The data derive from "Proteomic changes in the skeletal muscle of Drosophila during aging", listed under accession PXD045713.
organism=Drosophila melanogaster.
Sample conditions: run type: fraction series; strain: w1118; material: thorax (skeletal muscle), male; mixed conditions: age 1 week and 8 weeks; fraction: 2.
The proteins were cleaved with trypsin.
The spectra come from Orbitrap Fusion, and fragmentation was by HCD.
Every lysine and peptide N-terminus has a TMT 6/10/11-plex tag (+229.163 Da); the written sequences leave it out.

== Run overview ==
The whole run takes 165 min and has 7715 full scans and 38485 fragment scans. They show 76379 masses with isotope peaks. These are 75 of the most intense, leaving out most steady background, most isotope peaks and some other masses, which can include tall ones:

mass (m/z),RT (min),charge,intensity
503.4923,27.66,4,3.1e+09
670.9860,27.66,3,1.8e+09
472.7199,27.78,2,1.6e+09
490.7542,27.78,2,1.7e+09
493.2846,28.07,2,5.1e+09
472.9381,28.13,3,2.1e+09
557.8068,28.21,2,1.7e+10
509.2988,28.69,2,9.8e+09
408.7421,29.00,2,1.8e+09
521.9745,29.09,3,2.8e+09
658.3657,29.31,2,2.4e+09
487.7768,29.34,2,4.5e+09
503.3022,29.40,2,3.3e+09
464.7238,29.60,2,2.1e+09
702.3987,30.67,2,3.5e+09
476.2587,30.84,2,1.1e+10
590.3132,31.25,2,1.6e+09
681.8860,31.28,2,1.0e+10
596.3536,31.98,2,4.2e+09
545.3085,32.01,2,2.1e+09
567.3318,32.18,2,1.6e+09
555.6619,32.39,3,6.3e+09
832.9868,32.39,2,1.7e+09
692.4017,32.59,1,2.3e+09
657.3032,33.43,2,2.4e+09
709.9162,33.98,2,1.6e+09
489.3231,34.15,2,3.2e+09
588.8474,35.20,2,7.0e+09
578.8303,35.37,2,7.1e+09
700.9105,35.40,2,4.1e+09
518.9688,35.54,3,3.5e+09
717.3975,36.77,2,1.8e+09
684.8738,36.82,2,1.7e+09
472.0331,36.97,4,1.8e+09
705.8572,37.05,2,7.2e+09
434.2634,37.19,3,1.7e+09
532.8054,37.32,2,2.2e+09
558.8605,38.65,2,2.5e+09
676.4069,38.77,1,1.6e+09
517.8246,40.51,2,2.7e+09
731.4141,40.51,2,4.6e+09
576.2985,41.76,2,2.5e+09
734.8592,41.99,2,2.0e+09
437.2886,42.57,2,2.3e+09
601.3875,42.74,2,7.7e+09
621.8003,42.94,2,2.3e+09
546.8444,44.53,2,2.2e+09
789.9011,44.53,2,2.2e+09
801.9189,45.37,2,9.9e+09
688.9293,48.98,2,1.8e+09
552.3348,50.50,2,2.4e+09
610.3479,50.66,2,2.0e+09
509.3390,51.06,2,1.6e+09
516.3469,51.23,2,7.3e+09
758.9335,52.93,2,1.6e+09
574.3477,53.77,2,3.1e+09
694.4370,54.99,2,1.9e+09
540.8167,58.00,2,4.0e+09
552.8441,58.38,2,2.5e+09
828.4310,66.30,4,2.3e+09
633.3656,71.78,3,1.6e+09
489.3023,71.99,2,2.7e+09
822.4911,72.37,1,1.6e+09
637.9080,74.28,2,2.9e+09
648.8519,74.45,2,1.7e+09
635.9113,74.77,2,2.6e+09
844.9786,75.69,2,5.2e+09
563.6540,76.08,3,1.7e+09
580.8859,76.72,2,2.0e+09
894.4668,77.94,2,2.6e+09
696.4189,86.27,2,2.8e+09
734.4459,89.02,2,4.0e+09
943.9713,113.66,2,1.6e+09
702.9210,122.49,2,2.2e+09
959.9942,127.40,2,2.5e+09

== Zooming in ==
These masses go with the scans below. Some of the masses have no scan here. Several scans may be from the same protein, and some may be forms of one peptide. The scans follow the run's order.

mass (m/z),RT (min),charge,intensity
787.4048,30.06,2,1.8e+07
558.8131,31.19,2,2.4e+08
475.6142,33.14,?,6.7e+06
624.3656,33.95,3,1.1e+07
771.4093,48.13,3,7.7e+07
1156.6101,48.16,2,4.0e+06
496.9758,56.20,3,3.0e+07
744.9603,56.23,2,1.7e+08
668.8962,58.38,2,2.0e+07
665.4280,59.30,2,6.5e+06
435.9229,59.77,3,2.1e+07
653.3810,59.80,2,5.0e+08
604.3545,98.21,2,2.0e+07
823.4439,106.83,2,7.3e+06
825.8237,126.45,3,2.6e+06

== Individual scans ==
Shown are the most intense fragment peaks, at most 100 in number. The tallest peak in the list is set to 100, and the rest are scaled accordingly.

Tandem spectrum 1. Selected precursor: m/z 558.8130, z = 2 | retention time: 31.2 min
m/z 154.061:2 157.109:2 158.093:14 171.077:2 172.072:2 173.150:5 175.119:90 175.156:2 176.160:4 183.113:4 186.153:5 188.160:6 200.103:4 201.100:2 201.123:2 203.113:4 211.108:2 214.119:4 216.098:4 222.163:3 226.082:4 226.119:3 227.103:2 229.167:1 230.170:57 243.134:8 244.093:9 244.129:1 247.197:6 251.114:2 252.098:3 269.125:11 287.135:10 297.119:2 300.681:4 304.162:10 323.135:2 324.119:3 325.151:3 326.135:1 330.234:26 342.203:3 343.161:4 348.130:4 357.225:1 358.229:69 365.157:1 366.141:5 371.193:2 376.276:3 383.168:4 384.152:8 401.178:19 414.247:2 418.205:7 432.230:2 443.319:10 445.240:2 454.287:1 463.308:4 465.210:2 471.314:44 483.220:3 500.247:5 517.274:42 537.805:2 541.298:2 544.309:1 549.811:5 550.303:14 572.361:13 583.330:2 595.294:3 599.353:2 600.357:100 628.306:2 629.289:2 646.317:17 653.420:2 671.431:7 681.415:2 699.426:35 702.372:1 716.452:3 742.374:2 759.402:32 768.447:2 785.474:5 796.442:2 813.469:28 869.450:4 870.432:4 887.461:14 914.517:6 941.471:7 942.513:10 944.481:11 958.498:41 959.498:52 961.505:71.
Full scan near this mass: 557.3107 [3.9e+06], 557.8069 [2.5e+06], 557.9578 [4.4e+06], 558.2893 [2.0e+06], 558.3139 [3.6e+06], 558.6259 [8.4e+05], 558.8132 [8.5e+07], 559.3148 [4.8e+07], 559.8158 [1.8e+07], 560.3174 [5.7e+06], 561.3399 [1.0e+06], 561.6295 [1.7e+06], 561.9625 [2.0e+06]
Peak annotations: y1 175.119 | y2 304.162 | y3 418.205 | y4 517.274 | y5 646.317 | y6 759.402 | b1 358.229 | b2 471.314 | b3 600.357 | b4 699.426 | b5 813.469 | b6 942.513 | y1-H2O 157.109 | y1-NH3 158.093 | y2-NH3 287.135 | y3-NH3 401.178 | y4-NH3 500.247 | y5-H2O 628.306 | y5-NH3 629.289 | y6-NH3 742.374 | b2-NH3 454.287 | b3-NH3 583.330 | b4-H2O 681.415 | b5-NH3 796.442 | a1 330.234 | a2 443.319 | a3 572.361 | a4 671.431 | a5 785.474 | a6 914.517 | p-H2O 2+ 549.811 | p-NH3 2+ 550.303 | int(VN) 214.119 | int(NE-CO) 216.098 | int(NE-H2O) 226.082 | int(IE) 243.134 | int(NE) 244.093 | int(EVN-H2O) 325.151 | int(IEV) 342.203 | int(EVN) 343.161 | whole tag 230.170
Proposed sequence: QIEVNER
Certainty: near certain

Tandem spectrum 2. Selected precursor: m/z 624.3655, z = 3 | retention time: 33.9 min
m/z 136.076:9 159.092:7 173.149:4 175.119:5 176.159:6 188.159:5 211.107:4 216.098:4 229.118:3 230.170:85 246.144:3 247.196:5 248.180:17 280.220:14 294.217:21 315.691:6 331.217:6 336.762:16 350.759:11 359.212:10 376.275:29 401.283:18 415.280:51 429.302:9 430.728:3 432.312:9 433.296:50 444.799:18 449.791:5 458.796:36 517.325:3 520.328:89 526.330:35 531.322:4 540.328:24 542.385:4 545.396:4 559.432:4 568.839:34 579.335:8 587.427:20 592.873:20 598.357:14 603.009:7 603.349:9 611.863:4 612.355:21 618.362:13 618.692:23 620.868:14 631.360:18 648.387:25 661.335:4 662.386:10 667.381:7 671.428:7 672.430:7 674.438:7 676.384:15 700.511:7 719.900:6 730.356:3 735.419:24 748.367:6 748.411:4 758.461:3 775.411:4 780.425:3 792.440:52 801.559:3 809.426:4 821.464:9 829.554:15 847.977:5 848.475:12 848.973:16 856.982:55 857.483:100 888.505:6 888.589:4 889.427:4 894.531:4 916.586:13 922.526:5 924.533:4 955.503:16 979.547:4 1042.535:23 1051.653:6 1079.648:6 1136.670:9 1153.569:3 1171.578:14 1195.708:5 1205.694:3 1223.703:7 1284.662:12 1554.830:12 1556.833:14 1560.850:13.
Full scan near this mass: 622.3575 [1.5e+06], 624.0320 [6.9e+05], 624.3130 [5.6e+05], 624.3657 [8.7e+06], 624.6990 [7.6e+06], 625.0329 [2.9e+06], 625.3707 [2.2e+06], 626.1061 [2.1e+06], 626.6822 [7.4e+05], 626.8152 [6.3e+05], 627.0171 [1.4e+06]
Peak annotations: y1 376.275 | y2 433.296 | y3 520.328 | y4 648.387 | y5 735.419 | y6 792.440 | y7 955.503 | y8 1042.535 | y9 1171.578 | y10 1284.662 | b1 587.427 | b1 2+ 294.217 | b2 700.511 | b2 2+ 350.759 | b3 829.554 | b3 2+ 415.280 | b4 916.586 | b4 2+ 458.796 | b5 1079.648 | b5 2+ 540.328 | b6 1136.670 | b6 2+ 568.839 | b7 1223.703 | b7 2+ 612.355 | b8 2+ 676.384 | b9 2+ 719.900 | b10 2+ 748.411 | y4-NH3 631.360 | y4-H2O 2+ 315.691 | y6-NH3 775.411 | y9-H2O 1153.569 | b4-H2O 2+ 449.791 | b5-H2O 2+ 531.322 | b7-H2O 1205.694 | b7-H2O 2+ 603.349 | b8-H2O 2+ 667.381 | a1 559.432 | a3 801.559 | a4 888.589 | a5 1051.653 | a7 1195.708 | p-H2O 3+ 618.362 | p-NH3 3+ 618.692 | int(SQ) 216.098 | immonium Y 136.076 | whole tag 230.170
Proposed sequence: KIESYGSQSGK
Certainty: near certain

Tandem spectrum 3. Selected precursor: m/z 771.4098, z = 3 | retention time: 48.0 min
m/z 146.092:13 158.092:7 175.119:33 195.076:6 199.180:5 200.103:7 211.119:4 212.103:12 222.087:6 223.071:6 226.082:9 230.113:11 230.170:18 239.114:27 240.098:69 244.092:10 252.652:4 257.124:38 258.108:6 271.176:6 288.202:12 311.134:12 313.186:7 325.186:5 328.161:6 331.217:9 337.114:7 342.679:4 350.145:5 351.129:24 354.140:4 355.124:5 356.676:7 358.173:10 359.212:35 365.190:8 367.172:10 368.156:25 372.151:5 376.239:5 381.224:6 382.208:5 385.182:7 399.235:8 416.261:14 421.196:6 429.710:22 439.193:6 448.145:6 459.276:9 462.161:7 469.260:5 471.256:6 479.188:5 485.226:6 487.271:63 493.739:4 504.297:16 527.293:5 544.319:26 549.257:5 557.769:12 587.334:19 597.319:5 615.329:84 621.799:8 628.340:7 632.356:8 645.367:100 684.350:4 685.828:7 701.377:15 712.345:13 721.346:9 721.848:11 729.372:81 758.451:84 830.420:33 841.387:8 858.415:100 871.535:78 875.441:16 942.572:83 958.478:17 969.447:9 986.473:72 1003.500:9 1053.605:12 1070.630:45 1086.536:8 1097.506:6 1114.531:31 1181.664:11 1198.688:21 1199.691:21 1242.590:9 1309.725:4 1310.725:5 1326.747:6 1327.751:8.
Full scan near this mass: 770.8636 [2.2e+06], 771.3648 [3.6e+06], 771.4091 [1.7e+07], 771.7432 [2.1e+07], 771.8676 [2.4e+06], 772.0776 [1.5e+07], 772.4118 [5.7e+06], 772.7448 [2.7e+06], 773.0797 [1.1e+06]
Peak annotations: y1 175.119 | y2 288.202 | y3 416.261 | y4 544.319 | y5 645.367 | y6 758.451 | y7 871.535 | y8 942.572 | y9 1070.630 | y10 1198.688 | y11 1326.747 | b1 359.212 | b2 487.271 | b3 615.329 | b4 729.372 | b5 858.415 | b6 986.473 | b7 1114.531 | b8 1242.590 | y1-NH3 158.092 | y2-NH3 271.176 | y3-NH3 399.235 | y4-NH3 527.293 | y5-NH3 628.340 | y9-NH3 1053.605 | y10-NH3 1181.664 | y11-NH3 1309.725 | b2-H2O 469.260 | b3-H2O 597.319 | b4-NH3 712.345 | b5-NH3 841.387 | b6-NH3 969.447 | b7-NH3 1097.506 | a1 331.217 | a2 459.276 | a3 587.334 | a4 701.377 | a5 830.420 | a6 958.478 | a7 1086.536 | int(QA) 200.103 | int(TQ-H2O) 212.103 | int(NE-H2O) 226.082 | int(TQ) 230.113 | int(EQ-H2O) 240.098 | int(NE) 244.092 | int(QQ) 257.124 | int(EQ) 258.108 | int(QAL) 313.186 | int(QQA) 328.161 | int(QNE-H2O) 354.140 | int(TQQ) 358.173 | int(QNE) 372.151 | int(QQQ) 385.182 | int(ITQQ) 471.256 | whole tag 230.170 | y10 isotope 1199.691 | y11-NH3 isotope 1310.725 | y11 isotope 1327.751
Proposed sequence: EQQNEQQQQALITQQLR
Certainty: near certain

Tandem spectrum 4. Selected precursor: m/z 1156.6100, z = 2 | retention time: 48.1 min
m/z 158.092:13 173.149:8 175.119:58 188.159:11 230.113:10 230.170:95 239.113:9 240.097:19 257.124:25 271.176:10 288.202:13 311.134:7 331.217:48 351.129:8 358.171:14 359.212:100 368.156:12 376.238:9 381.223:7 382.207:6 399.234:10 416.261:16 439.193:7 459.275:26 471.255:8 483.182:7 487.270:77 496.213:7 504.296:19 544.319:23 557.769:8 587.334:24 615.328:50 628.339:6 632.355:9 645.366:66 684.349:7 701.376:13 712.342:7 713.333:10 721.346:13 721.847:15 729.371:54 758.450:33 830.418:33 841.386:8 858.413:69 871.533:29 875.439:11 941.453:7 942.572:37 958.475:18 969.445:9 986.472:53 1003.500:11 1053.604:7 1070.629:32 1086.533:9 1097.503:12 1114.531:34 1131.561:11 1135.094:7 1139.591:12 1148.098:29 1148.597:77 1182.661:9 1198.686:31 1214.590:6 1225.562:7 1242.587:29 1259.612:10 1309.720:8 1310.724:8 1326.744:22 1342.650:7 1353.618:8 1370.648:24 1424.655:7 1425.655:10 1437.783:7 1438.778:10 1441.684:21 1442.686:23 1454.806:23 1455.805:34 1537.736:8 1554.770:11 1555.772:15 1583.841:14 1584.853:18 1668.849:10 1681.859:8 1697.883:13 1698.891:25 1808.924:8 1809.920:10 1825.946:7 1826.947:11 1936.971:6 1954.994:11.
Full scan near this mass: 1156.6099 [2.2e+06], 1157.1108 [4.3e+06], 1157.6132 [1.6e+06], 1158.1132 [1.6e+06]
Same neutral mass as scan 3, at another charge and at about the same time. Shared peaks include that scan's y4, y5, y6, y7, y8, y9, y10 and y11.
Peak annotations: y1 175.119 | y2 288.202 | y3 416.261 | y4 544.319 | y5 645.366 | y6 758.450 | y7 871.533 | y8 942.572 | y9 1070.629 | y10 1198.686 | y11 1326.744 | y12 1454.806 | y13 1583.841 | y14 1697.883 | y15 1825.946 | b1 359.212 | b2 487.270 | b3 615.328 | b4 729.371 | b5 858.413 | b6 986.472 | b7 1114.531 | b8 1242.587 | b9 1370.648 | b10 1441.684 | b11 1554.770 | y1-NH3 158.092 | y2-NH3 271.176 | y3-NH3 399.234 | y5-NH3 628.339 | y9-NH3 1053.604 | y11-NH3 1309.720 | y12-NH3 1437.783 | y15-NH3 1808.924 | y16-NH3 1936.971 | b4-NH3 712.342 | b5-NH3 841.386 | b6-NH3 969.445 | b7-NH3 1097.503 | b8-NH3 1225.562 | b9-NH3 1353.618 | b10-NH3 1424.655 | b11-NH3 1537.736 | a1 331.217 | a2 459.275 | a3 587.334 | a4 701.376 | a5 830.418 | a6 958.475 | a7 1086.533 | a8 1214.590 | a9 1342.650 | p-NH3 2+ 1148.098 | int(TQ) 230.113 | int(QQ) 257.124 | int(TQQ) 358.171 | int(ITQQ) 471.255 | whole tag 230.170 | p-NH3 2+ isotope 1148.597 | y11-NH3 isotope 1310.724 | b10-NH3 isotope 1425.655 | y12-NH3 isotope 1438.778 | b10 isotope 1442.686 | y12 isotope 1455.805 | b11 isotope 1555.772 | y13 isotope 1584.853 | y14 isotope 1698.891 | y15-NH3 isotope 1809.920 | y15 isotope 1826.947
Proposed sequence: EQQNEQQQQALITQQLR
Certainty: near certain

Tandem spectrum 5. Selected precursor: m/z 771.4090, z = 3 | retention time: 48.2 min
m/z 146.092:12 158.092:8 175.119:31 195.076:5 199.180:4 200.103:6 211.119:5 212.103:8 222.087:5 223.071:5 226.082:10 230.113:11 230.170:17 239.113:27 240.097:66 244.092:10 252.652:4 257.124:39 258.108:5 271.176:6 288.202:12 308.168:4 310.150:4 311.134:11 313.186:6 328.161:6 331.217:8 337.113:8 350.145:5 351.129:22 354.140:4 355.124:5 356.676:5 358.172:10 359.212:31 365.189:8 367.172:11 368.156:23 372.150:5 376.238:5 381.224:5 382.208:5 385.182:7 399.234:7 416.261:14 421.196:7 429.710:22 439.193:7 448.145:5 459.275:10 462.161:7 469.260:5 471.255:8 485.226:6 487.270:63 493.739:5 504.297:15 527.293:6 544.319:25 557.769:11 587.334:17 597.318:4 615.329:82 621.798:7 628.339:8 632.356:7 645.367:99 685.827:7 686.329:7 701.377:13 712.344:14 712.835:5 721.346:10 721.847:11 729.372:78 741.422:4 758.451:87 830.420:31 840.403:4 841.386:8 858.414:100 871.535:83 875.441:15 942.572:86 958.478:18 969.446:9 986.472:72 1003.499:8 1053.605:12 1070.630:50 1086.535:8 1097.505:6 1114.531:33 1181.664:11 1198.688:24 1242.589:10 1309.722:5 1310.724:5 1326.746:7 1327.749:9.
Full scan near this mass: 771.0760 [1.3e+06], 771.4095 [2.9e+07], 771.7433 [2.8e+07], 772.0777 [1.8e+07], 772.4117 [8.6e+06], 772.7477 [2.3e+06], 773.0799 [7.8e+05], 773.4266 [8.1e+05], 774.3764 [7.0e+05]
The same neutral mass as scan 4, at another charge and at about the same time. The peaks in common include that scan's y4, y5, y6, y7, y8, y9, y10 and y11.
Peak annotations: y1 175.119 | y2 288.202 | y3 416.261 | y4 544.319 | y5 645.367 | y6 758.451 | y7 871.535 | y8 942.572 | y9 1070.630 | y10 1198.688 | y11 1326.746 | b1 359.212 | b2 487.270 | b3 615.329 | b4 729.372 | b5 858.414 | b6 986.472 | b7 1114.531 | b8 1242.589 | y1-NH3 158.092 | y2-NH3 271.176 | y3-NH3 399.234 | y4-NH3 527.293 | y5-NH3 628.339 | y6-NH3 741.422 | y9-NH3 1053.605 | y10-NH3 1181.664 | y11-NH3 1309.722 | b2-H2O 469.260 | b3-H2O 597.318 | b4-NH3 712.344 | b5-H2O 840.403 | b5-NH3 841.386 | b6-NH3 969.446 | b7-NH3 1097.505 | a1 331.217 | a2 459.275 | a3 587.334 | a4 701.377 | a5 830.420 | a6 958.478 | a7 1086.535 | int(QA) 200.103 | int(TQ-H2O) 212.103 | int(NE-H2O) 226.082 | int(TQ) 230.113 | int(EQ-H2O) 240.097 | int(NE) 244.092 | int(QQ) 257.124 | int(EQ) 258.108 | int(QAL) 313.186 | int(QQA) 328.161 | int(QNE-H2O) 354.140 | int(TQQ) 358.172 | int(QNE) 372.150 | int(QQQ) 385.182 | int(ITQQ) 471.255 | whole tag 230.170 | y11-NH3 isotope 1310.724 | y11 isotope 1327.749
Proposed sequence: EQQNEQQQQALITQQLR
Certainty: near certain

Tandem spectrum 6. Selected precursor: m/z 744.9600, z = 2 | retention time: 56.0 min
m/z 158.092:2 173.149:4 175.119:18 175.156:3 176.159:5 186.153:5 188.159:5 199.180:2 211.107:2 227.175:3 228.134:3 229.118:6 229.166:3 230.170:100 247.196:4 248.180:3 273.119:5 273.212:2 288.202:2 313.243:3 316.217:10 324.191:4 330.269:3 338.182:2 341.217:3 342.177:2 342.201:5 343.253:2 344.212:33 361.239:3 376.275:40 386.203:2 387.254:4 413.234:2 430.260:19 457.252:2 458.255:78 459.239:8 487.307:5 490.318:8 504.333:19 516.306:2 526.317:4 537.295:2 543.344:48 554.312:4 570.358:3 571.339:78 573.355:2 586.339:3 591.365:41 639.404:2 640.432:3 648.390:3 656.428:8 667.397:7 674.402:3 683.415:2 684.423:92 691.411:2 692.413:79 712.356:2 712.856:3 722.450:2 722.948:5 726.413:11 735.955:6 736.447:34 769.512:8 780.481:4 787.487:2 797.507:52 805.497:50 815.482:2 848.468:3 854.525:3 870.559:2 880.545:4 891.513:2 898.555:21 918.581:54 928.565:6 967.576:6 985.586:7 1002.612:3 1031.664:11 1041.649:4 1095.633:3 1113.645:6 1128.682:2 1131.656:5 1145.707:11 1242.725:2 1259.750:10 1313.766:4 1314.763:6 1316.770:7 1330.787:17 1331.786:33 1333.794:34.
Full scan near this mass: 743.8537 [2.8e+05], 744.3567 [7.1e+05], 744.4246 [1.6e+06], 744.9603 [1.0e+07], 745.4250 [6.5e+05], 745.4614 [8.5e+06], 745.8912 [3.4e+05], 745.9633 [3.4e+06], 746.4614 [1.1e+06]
Peak annotations: y1 376.275 | y2 504.333 | y3 591.365 | y4 692.413 | y5 805.497 | y6 918.581 | y7 1031.664 | y8 1145.707 | y8 2+ 573.355 | b1 344.212 | b2 458.255 | b3 571.339 | b4 684.423 | b5 797.507 | b6 898.555 | b7 985.586 | b8 1113.645 | y2-NH3 487.307 | y4-H2O 674.402 | y5-H2O 787.487 | y8-NH3 1128.682 | b3-NH3 554.312 | b4-NH3 667.397 | b5-NH3 780.481 | b6-H2O 880.545 | b7-H2O 967.576 | b8-H2O 1095.633 | a1 316.217 | a2 430.260 | a3 543.344 | a4 656.428 | a5 769.512 | a6 870.559 | p-H2O 2+ 735.955 | p-NH3 2+ 736.447 | int(IL-CO) 199.180 | int(IL) 227.175 | int(NI) 228.134 | int(NIL) 341.217 | whole tag 230.170
Proposed sequence: NNILITSQK
Certainty: near certain

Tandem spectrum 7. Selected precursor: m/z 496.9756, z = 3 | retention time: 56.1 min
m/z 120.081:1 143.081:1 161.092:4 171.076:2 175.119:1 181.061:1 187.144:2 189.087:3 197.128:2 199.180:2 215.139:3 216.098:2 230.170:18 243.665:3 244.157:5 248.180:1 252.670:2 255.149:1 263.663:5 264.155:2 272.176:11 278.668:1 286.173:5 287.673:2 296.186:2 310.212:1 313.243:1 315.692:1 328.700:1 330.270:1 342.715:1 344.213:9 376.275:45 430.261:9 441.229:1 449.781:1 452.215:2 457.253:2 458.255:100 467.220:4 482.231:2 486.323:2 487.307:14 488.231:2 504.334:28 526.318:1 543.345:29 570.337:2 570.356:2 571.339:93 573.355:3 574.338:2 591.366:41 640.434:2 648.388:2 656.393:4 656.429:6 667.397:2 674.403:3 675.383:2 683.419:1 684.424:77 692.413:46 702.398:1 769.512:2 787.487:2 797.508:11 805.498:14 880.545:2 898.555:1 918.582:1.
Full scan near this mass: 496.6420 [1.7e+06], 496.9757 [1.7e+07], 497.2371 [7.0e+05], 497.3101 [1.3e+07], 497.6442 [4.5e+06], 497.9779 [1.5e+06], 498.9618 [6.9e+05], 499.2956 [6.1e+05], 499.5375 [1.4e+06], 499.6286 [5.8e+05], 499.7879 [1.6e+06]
The same neutral mass as scan 6, in a different charge state and at about the same time. Recurring here: scan 6's b6, y1, y2, y3, y4, y5, y6 and y8 2+.
Peak annotations: y1 376.275 | y2 504.334 | y2 2+ 252.670 | y3 591.366 | y3 2+ 296.186 | y4 692.413 | y5 805.498 | y6 918.582 | y8 2+ 573.355 | b1 344.213 | b2 458.255 | b3 571.339 | b4 684.424 | b5 797.508 | b6 898.555 | y2-H2O 486.323 | y2-NH3 487.307 | y2-NH3 2+ 244.157 | y3-NH3 574.338 | y3-NH3 2+ 287.673 | y4-H2O 674.403 | y4-NH3 675.383 | y5-H2O 787.487 | b2-NH3 441.229 | b4-NH3 667.397 | b6-H2O 880.545 | a2 430.261 | a3 543.345 | a4 656.429 | a5 769.512 | int(TS-CO) 161.092 | int(TS-H2O) 171.076 | int(IT-CO) 187.144 | int(TS) 189.087 | int(IT-H2O) 197.128 | int(IT) 215.139 | int(SQ) 216.098 | whole tag 230.170
Proposed sequence: NNILITSQK
Certainty: near certain

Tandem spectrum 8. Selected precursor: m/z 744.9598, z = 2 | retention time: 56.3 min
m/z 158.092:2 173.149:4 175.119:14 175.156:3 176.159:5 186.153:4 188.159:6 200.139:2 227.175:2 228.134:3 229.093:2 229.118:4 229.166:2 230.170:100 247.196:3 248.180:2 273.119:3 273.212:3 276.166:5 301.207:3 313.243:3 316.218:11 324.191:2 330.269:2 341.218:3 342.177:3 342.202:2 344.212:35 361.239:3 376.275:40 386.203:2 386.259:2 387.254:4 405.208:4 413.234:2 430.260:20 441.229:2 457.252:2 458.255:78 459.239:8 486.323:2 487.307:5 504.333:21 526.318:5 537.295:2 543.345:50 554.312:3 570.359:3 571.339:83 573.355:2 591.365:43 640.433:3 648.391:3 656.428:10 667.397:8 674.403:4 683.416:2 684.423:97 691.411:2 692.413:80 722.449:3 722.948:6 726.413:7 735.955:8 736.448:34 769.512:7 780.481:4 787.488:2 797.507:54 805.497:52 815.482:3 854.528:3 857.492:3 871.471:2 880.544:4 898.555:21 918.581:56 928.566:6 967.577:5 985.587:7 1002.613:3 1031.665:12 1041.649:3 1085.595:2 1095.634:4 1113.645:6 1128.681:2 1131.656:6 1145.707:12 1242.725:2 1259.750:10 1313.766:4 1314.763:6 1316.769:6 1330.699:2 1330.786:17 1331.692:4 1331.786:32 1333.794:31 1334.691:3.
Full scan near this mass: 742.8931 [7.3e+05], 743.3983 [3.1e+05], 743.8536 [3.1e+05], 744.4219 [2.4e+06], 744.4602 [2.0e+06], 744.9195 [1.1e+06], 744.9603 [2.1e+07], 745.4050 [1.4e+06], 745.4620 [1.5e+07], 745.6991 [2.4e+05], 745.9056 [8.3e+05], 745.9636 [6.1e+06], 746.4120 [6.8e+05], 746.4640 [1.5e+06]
The same neutral mass as scan 7, at another charge and at about the same time. The peaks in common include scan 7's b6, y1, y2, y3, y4, y5, y6 and y8 2+.
Peak annotations: y1 376.275 | y2 504.333 | y3 591.365 | y4 692.413 | y5 805.497 | y6 918.581 | y7 1031.665 | y8 1145.707 | y8 2+ 573.355 | b1 344.212 | b2 458.255 | b3 571.339 | b4 684.423 | b5 797.507 | b6 898.555 | b7 985.587 | b8 1113.645 | y2-H2O 486.323 | y2-NH3 487.307 | y4-H2O 674.403 | y5-H2O 787.488 | y8-NH3 1128.681 | b2-NH3 441.229 | b3-NH3 554.312 | b4-NH3 667.397 | b5-NH3 780.481 | b6-H2O 880.544 | b7-H2O 967.577 | b8-H2O 1095.634 | a1 316.218 | a2 430.260 | a3 543.345 | a4 656.428 | a5 769.512 | p-H2O 2+ 735.955 | p-NH3 2+ 736.448 | int(NI-CO) 200.139 | int(IL) 227.175 | int(NI) 228.134 | int(NIL) 341.218 | whole tag 230.170
Proposed sequence: NNILITSQK
Certainty: near certain

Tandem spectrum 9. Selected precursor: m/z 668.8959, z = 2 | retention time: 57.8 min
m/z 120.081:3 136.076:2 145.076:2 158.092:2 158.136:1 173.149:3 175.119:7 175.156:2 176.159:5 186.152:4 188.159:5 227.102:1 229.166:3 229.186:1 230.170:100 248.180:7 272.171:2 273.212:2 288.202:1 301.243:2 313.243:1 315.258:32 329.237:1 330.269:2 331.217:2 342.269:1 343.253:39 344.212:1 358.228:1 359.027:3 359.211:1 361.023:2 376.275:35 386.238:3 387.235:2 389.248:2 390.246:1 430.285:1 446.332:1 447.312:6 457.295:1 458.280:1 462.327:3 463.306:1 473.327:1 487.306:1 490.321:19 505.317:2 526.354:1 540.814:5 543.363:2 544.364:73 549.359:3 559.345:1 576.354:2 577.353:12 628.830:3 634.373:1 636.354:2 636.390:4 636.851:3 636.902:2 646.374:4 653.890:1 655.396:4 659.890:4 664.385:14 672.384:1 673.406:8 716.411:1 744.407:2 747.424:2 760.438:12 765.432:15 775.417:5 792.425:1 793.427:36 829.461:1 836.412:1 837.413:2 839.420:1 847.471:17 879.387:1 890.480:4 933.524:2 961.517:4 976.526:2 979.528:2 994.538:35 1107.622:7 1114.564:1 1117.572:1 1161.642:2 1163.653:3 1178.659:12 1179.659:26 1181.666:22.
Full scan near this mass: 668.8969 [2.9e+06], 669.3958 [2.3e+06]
Peak annotations: y1 376.275 | y2 447.312 | y3 544.364 | y4 673.406 | y5 760.438 | y6 847.471 | y7 994.538 | b1 343.253 | b2 490.321 | b3 577.353 | b4 664.385 | b5 793.427 | b6 890.480 | b7 961.517 | y2-NH3 430.285 | y3-H2O 526.354 | y4-H2O 655.396 | y6-H2O 829.461 | y7-H2O 976.526 | b3-H2O 559.345 | b4-H2O 646.374 | b5-H2O 775.417 | a1 315.258 | a2 462.327 | a3 549.359 | a4 636.390 | a5 765.432 | a7 933.524 | p-H2O 2+ 659.890 | int(EP) 227.102 | immonium F 120.081 | whole tag 230.170
Proposed sequence: IFSSEPAK
Certainty: near certain

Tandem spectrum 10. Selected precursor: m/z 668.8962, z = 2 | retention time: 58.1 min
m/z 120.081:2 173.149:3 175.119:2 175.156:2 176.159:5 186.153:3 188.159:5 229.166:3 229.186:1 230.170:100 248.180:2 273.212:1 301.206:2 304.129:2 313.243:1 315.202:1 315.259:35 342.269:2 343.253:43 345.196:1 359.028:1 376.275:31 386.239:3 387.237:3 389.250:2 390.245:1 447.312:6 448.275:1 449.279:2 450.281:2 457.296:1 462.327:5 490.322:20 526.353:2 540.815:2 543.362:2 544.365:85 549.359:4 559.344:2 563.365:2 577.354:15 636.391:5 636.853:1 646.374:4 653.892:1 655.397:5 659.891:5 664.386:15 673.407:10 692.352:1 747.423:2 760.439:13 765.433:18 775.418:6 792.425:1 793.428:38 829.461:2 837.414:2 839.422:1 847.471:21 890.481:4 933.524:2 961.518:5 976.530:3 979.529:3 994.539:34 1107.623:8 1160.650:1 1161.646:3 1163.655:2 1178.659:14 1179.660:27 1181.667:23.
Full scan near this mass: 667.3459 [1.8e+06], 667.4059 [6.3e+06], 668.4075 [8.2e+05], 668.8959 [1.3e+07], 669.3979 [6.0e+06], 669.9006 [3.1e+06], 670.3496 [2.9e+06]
Same precursor as scan 9 and at about the same time. Shared peaks include scan 9's b7, y1, y2, y3, y4, y5, y6 and y7.
Peak annotations: y1 376.275 | y2 447.312 | y3 544.365 | y4 673.407 | y5 760.439 | y6 847.471 | y7 994.539 | b1 343.253 | b2 490.322 | b3 577.354 | b4 664.386 | b5 793.428 | b6 890.481 | b7 961.518 | y3-H2O 526.353 | y4-H2O 655.397 | y6-H2O 829.461 | y7-H2O 976.530 | b3-H2O 559.344 | b4-H2O 646.374 | b5-H2O 775.418 | a1 315.259 | a2 462.327 | a3 549.359 | a4 636.391 | a5 765.433 | a7 933.524 | p-H2O 2+ 659.891 | immonium F 120.081 | whole tag 230.170
Proposed sequence: IFSSEPAK
Certainty: near certain

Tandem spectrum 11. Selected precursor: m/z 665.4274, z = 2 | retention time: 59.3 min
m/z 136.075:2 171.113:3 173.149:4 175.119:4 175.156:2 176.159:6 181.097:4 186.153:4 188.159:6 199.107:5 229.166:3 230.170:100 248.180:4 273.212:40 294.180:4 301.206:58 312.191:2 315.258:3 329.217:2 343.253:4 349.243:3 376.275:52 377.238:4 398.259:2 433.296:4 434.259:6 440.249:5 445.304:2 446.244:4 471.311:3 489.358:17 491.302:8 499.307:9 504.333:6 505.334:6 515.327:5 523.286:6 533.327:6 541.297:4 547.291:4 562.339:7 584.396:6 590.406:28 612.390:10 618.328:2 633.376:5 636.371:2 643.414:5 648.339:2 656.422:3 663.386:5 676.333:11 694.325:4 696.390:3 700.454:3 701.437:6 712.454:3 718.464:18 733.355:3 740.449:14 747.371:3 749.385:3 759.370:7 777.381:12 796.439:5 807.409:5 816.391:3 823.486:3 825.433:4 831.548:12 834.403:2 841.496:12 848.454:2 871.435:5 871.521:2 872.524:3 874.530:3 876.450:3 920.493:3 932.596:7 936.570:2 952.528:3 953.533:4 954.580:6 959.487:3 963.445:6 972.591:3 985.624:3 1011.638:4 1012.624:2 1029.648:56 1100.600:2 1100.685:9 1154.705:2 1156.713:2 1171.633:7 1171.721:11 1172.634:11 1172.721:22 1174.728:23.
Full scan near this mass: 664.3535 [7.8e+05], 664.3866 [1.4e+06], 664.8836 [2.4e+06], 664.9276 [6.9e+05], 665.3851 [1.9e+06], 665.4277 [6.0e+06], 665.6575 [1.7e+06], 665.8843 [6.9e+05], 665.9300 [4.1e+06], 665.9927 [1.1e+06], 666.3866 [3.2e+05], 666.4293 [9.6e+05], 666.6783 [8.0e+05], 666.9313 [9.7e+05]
Peak annotations: y1 376.275 | y2 489.358 | y3 590.406 | y4 718.464 | y5 831.548 | y6 932.596 | y7 1029.648 | y7 2+ 515.327 | b1 301.206 | b2 398.259 | b3 499.307 | b4 612.390 | b5 740.449 | b6 841.496 | b7 954.580 | y4-H2O 700.454 | y4-NH3 701.437 | y7-H2O 1011.638 | y7-NH3 1012.624 | b6-H2O 823.486 | b7-H2O 936.570 | a1 273.212 | a3 471.311 | a4 584.396 | a5 712.454 | p-H2O 2+ 656.422 | int(PT-CO) 171.113 | int(PT-H2O) 181.097 | int(PT) 199.107 | int(PTL-H2O) 294.180 | int(PTL) 312.191 | int(PTLQ) 440.249 | int(PTLQT) 541.297 | whole tag 230.170
Proposed sequence: APTLQTIK
Certainty: near certain

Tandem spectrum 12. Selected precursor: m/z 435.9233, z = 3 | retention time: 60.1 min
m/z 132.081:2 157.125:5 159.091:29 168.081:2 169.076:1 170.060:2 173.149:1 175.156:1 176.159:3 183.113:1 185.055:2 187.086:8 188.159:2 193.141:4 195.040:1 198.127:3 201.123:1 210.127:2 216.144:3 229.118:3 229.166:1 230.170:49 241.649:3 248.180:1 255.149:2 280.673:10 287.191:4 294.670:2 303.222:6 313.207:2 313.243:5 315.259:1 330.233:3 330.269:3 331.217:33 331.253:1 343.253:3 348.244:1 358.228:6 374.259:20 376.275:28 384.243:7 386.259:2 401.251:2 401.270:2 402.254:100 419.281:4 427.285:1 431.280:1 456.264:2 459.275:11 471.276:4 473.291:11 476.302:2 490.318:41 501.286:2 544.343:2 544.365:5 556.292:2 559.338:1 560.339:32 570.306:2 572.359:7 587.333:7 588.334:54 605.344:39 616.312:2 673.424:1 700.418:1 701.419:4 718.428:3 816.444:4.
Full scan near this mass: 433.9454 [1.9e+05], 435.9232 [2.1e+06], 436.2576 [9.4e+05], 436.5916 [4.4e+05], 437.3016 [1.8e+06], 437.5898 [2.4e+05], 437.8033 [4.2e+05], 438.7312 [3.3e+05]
Peak annotations: y1 376.275 | y2 490.318 | y3 605.344 | y4 718.428 | b1 331.217 | b2 402.254 | b3 588.334 | b4 701.419 | b5 816.444 | y2-NH3 473.291 | y3-H2O 587.333 | y4-H2O 700.418 | b2-H2O 384.243 | a1 303.222 | a2 374.259 | a3 560.339 | a4 673.424 | int(LD-CO) 201.123 | int(LD) 229.118 | immonium W 159.091 | whole tag 230.170
Proposed sequence: TAWLDNK
Certainty: near certain

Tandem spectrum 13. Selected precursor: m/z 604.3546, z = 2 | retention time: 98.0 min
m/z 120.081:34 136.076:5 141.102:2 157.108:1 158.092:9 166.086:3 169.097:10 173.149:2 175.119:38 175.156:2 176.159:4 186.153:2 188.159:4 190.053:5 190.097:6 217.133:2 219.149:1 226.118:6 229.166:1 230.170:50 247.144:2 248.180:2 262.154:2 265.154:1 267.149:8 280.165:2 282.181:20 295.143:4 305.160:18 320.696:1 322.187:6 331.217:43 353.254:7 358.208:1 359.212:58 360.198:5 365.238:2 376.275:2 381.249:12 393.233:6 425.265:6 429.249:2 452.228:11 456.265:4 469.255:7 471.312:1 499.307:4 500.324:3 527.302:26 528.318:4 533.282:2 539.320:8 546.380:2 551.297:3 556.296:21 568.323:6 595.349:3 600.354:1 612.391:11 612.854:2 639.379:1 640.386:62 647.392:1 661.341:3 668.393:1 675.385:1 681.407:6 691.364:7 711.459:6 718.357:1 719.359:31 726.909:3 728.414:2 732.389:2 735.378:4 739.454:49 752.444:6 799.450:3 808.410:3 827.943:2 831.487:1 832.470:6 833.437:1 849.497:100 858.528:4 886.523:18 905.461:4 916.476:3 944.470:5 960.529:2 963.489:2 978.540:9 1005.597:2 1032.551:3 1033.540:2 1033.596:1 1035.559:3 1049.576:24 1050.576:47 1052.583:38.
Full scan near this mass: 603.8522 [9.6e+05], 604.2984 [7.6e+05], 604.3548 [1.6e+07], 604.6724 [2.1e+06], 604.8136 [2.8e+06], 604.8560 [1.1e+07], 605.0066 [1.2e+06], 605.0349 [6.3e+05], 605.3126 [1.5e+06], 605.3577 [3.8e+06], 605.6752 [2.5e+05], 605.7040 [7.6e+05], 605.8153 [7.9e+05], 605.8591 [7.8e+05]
Peak annotations: y1 175.119 | y2 322.187 | y3 469.255 | y4 568.323 | y5 681.407 | y6 752.444 | y7 849.497 | b1 359.212 | b2 456.265 | b3 527.302 | b4 640.386 | b5 739.454 | b6 886.523 | b7 1033.596 | y1-H2O 157.108 | y1-NH3 158.092 | y2-NH3 305.160 | y3-NH3 452.228 | y4-NH3 551.297 | y7-NH3 832.470 | a1 331.217 | a3 499.307 | a4 612.391 | a5 711.459 | a6 858.528 | a7 1005.597 | p-H2O 2+ 595.349 | int(PA-CO) 141.102 | int(PA) 169.097 | int(VF-CO) 219.149 | int(VF) 247.144 | int(FF-CO) 267.149 | int(PAL) 282.181 | int(FF) 295.143 | int(PALV) 381.249 | int(PALVF) 528.318 | int(PALVFF) 675.385 | immonium F 120.081 | whole tag 230.170
Proposed sequence: EPALVFFR
Certainty: near certain

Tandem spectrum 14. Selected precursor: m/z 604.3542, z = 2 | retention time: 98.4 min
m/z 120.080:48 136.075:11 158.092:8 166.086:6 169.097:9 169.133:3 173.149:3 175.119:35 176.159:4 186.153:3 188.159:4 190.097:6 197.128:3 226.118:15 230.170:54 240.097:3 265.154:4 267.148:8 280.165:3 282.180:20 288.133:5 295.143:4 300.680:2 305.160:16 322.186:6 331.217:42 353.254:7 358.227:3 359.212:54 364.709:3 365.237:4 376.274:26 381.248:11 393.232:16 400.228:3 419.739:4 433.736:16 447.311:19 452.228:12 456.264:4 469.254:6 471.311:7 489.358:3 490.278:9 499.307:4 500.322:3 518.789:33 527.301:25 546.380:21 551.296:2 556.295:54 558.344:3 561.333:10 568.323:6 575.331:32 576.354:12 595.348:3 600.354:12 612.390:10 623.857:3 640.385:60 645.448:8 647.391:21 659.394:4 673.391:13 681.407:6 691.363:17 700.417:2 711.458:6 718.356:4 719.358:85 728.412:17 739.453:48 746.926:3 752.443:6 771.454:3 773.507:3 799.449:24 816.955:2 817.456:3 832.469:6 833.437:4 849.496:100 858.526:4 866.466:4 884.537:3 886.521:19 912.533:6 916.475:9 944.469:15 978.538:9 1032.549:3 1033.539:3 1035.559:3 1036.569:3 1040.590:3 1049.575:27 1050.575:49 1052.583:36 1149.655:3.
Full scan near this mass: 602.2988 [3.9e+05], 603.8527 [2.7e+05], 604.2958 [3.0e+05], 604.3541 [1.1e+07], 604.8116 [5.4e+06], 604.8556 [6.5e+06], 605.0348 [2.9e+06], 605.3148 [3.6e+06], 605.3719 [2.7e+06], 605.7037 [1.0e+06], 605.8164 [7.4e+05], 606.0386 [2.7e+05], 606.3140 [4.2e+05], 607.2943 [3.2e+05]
Same precursor as scan 13 and at about the same time. Recurring here: that scan's b6, y1, y2, y3, y4, y5, y6 and y7.
Peak annotations: y1 175.119 | y2 322.186 | y3 469.254 | y4 568.323 | y5 681.407 | y6 752.443 | y7 849.496 | b1 359.212 | b2 456.264 | b3 527.301 | b4 640.385 | b5 739.453 | b6 886.521 | y1-NH3 158.092 | y2-NH3 305.160 | y3-NH3 452.228 | y4-NH3 551.296 | y7-NH3 832.469 | a1 331.217 | a3 499.307 | a4 612.390 | a5 711.458 | a6 858.526 | p-H2O 2+ 595.348 | int(PAL) 282.180 | int(PALV) 381.248 | immonium F 120.080 | whole tag 230.170
Proposed sequence: EPALVFFR
Certainty: near certain

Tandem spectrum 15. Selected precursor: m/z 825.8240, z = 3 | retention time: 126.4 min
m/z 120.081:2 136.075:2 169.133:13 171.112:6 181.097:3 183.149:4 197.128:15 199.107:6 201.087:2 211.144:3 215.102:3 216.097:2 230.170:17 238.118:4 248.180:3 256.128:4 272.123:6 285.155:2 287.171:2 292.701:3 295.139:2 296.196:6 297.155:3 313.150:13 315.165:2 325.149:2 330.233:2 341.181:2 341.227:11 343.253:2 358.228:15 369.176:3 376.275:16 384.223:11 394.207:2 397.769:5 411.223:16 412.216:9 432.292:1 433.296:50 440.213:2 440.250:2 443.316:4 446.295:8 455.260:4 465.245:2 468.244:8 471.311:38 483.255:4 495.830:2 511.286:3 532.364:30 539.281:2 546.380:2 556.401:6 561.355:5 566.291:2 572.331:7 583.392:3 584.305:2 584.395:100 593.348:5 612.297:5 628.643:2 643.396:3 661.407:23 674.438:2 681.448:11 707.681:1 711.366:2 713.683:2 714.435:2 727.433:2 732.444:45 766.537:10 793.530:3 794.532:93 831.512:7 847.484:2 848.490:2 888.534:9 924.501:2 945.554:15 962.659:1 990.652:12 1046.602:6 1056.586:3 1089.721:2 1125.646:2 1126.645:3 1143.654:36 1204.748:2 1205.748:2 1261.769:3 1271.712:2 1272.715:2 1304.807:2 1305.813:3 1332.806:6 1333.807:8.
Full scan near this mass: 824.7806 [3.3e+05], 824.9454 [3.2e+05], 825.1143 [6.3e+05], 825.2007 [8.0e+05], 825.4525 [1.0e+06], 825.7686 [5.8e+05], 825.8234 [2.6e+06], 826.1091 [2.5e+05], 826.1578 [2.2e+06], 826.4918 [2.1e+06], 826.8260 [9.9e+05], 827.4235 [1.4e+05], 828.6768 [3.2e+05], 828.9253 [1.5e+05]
Peak annotations: y1 376.275 | y2 433.296 | y3 532.364 | y4 661.407 | y5 732.444 | y6 831.512 | y7 888.534 | y8 945.554 | y9 1046.602 | y10 1143.654 | y10 2+ 572.331 | y12 1271.712 | b1 358.228 | b2 471.311 | b3 584.395 | b4 681.448 | b5 794.532 | b7 990.652 | b8 1089.721 | b9 1204.748 | b10 1261.769 | b11 1332.806 | y4-H2O 643.396 | y5-H2O 714.435 | y10-H2O 1125.646 | a1 330.233 | a2 443.316 | a3 556.401 | a5 766.537 | a7 962.659 | a11 1304.807 | int(PV-CO) 169.133 | int(VA) 171.112 | int(PT-H2O) 181.097 | int(IP-CO) 183.149 | int(PV) 197.128 | int(PT) 199.107 | int(AE) 201.087 | int(IP) 211.144 | int(VD) 215.102 | int(TGG) 216.097 | int(PTG-H2O) 238.118 | int(PTG) 256.128 | int(VDG) 272.123 | int(GGVA) 285.155 | int(PVV) 296.196 | int(PTGG) 313.150 | int(TGGV) 315.165 | int(PVVD) 411.223 | int(PTGGV) 412.216 | int(PVVDG) 468.244 | int(PTGGVA) 483.255 | int(PVVDGA) 539.281 | whole tag 230.170 | y10-H2O isotope 1126.645 | b9 isotope 1205.748 | y12 isotope 1272.715 | a11 isotope 1305.813 | b11 isotope 1333.807
Proposed sequence: QLIPIPVVDGAPTGGVAEVGK
Certainty: near certain

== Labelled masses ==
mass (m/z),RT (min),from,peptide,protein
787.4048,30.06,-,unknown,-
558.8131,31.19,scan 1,QIEVNER,Junctophilin (Q966S5)
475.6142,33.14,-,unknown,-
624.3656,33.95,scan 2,KIESYGSQSGK,Cyp1
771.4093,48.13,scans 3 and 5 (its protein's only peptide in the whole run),EQQNEQQQQALITQQLR,Cpr47Ee (rests on one peptide)
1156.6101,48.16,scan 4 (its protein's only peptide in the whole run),EQQNEQQQQALITQQLR,Cpr47Ee (rests on one peptide)
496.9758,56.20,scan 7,NNILITSQK,Junctophilin (Q966S5)
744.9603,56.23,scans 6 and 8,NNILITSQK,Junctophilin (Q966S5)
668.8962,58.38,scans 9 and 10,IFSSEPAK,GH08893p (Q8SWX6)
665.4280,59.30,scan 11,APTLQTIK,swm
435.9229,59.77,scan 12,TAWLDNK,Cyp1
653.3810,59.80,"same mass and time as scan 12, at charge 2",TAWLDNK,Cyp1
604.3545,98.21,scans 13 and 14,EPALVFFR,GH08893p (Q8SWX6)
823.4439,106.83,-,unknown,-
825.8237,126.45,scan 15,QLIPIPVVDGAPTGGVAEVGK,swm

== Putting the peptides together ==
- Scans 1, 6, 7 and 8: 2 peptides of Junctophilin (jp, Q966S5). These scans cover residues 386-394 and 1005-1011 of its 1054 residues.
- Scans 2 and 12: 2 peptides of Peptidyl-prolyl cis-trans isomerase (Cyp1, P25007). These scans cover residues 182-188 and 204-214 of its 227 residues.
- Scans 9, 10, 13 and 14: 2 peptides of GH08893p (Dmel\CG11790, Q8SWX6). These scans cover residues 91-98 and 289-296 of its 302 residues.
- Scans 11 and 15: 2 peptides of Zinc finger protein swm (swm, Q9VIV2). These scans cover residues 502-522 and 798-805 of its 1062 residues.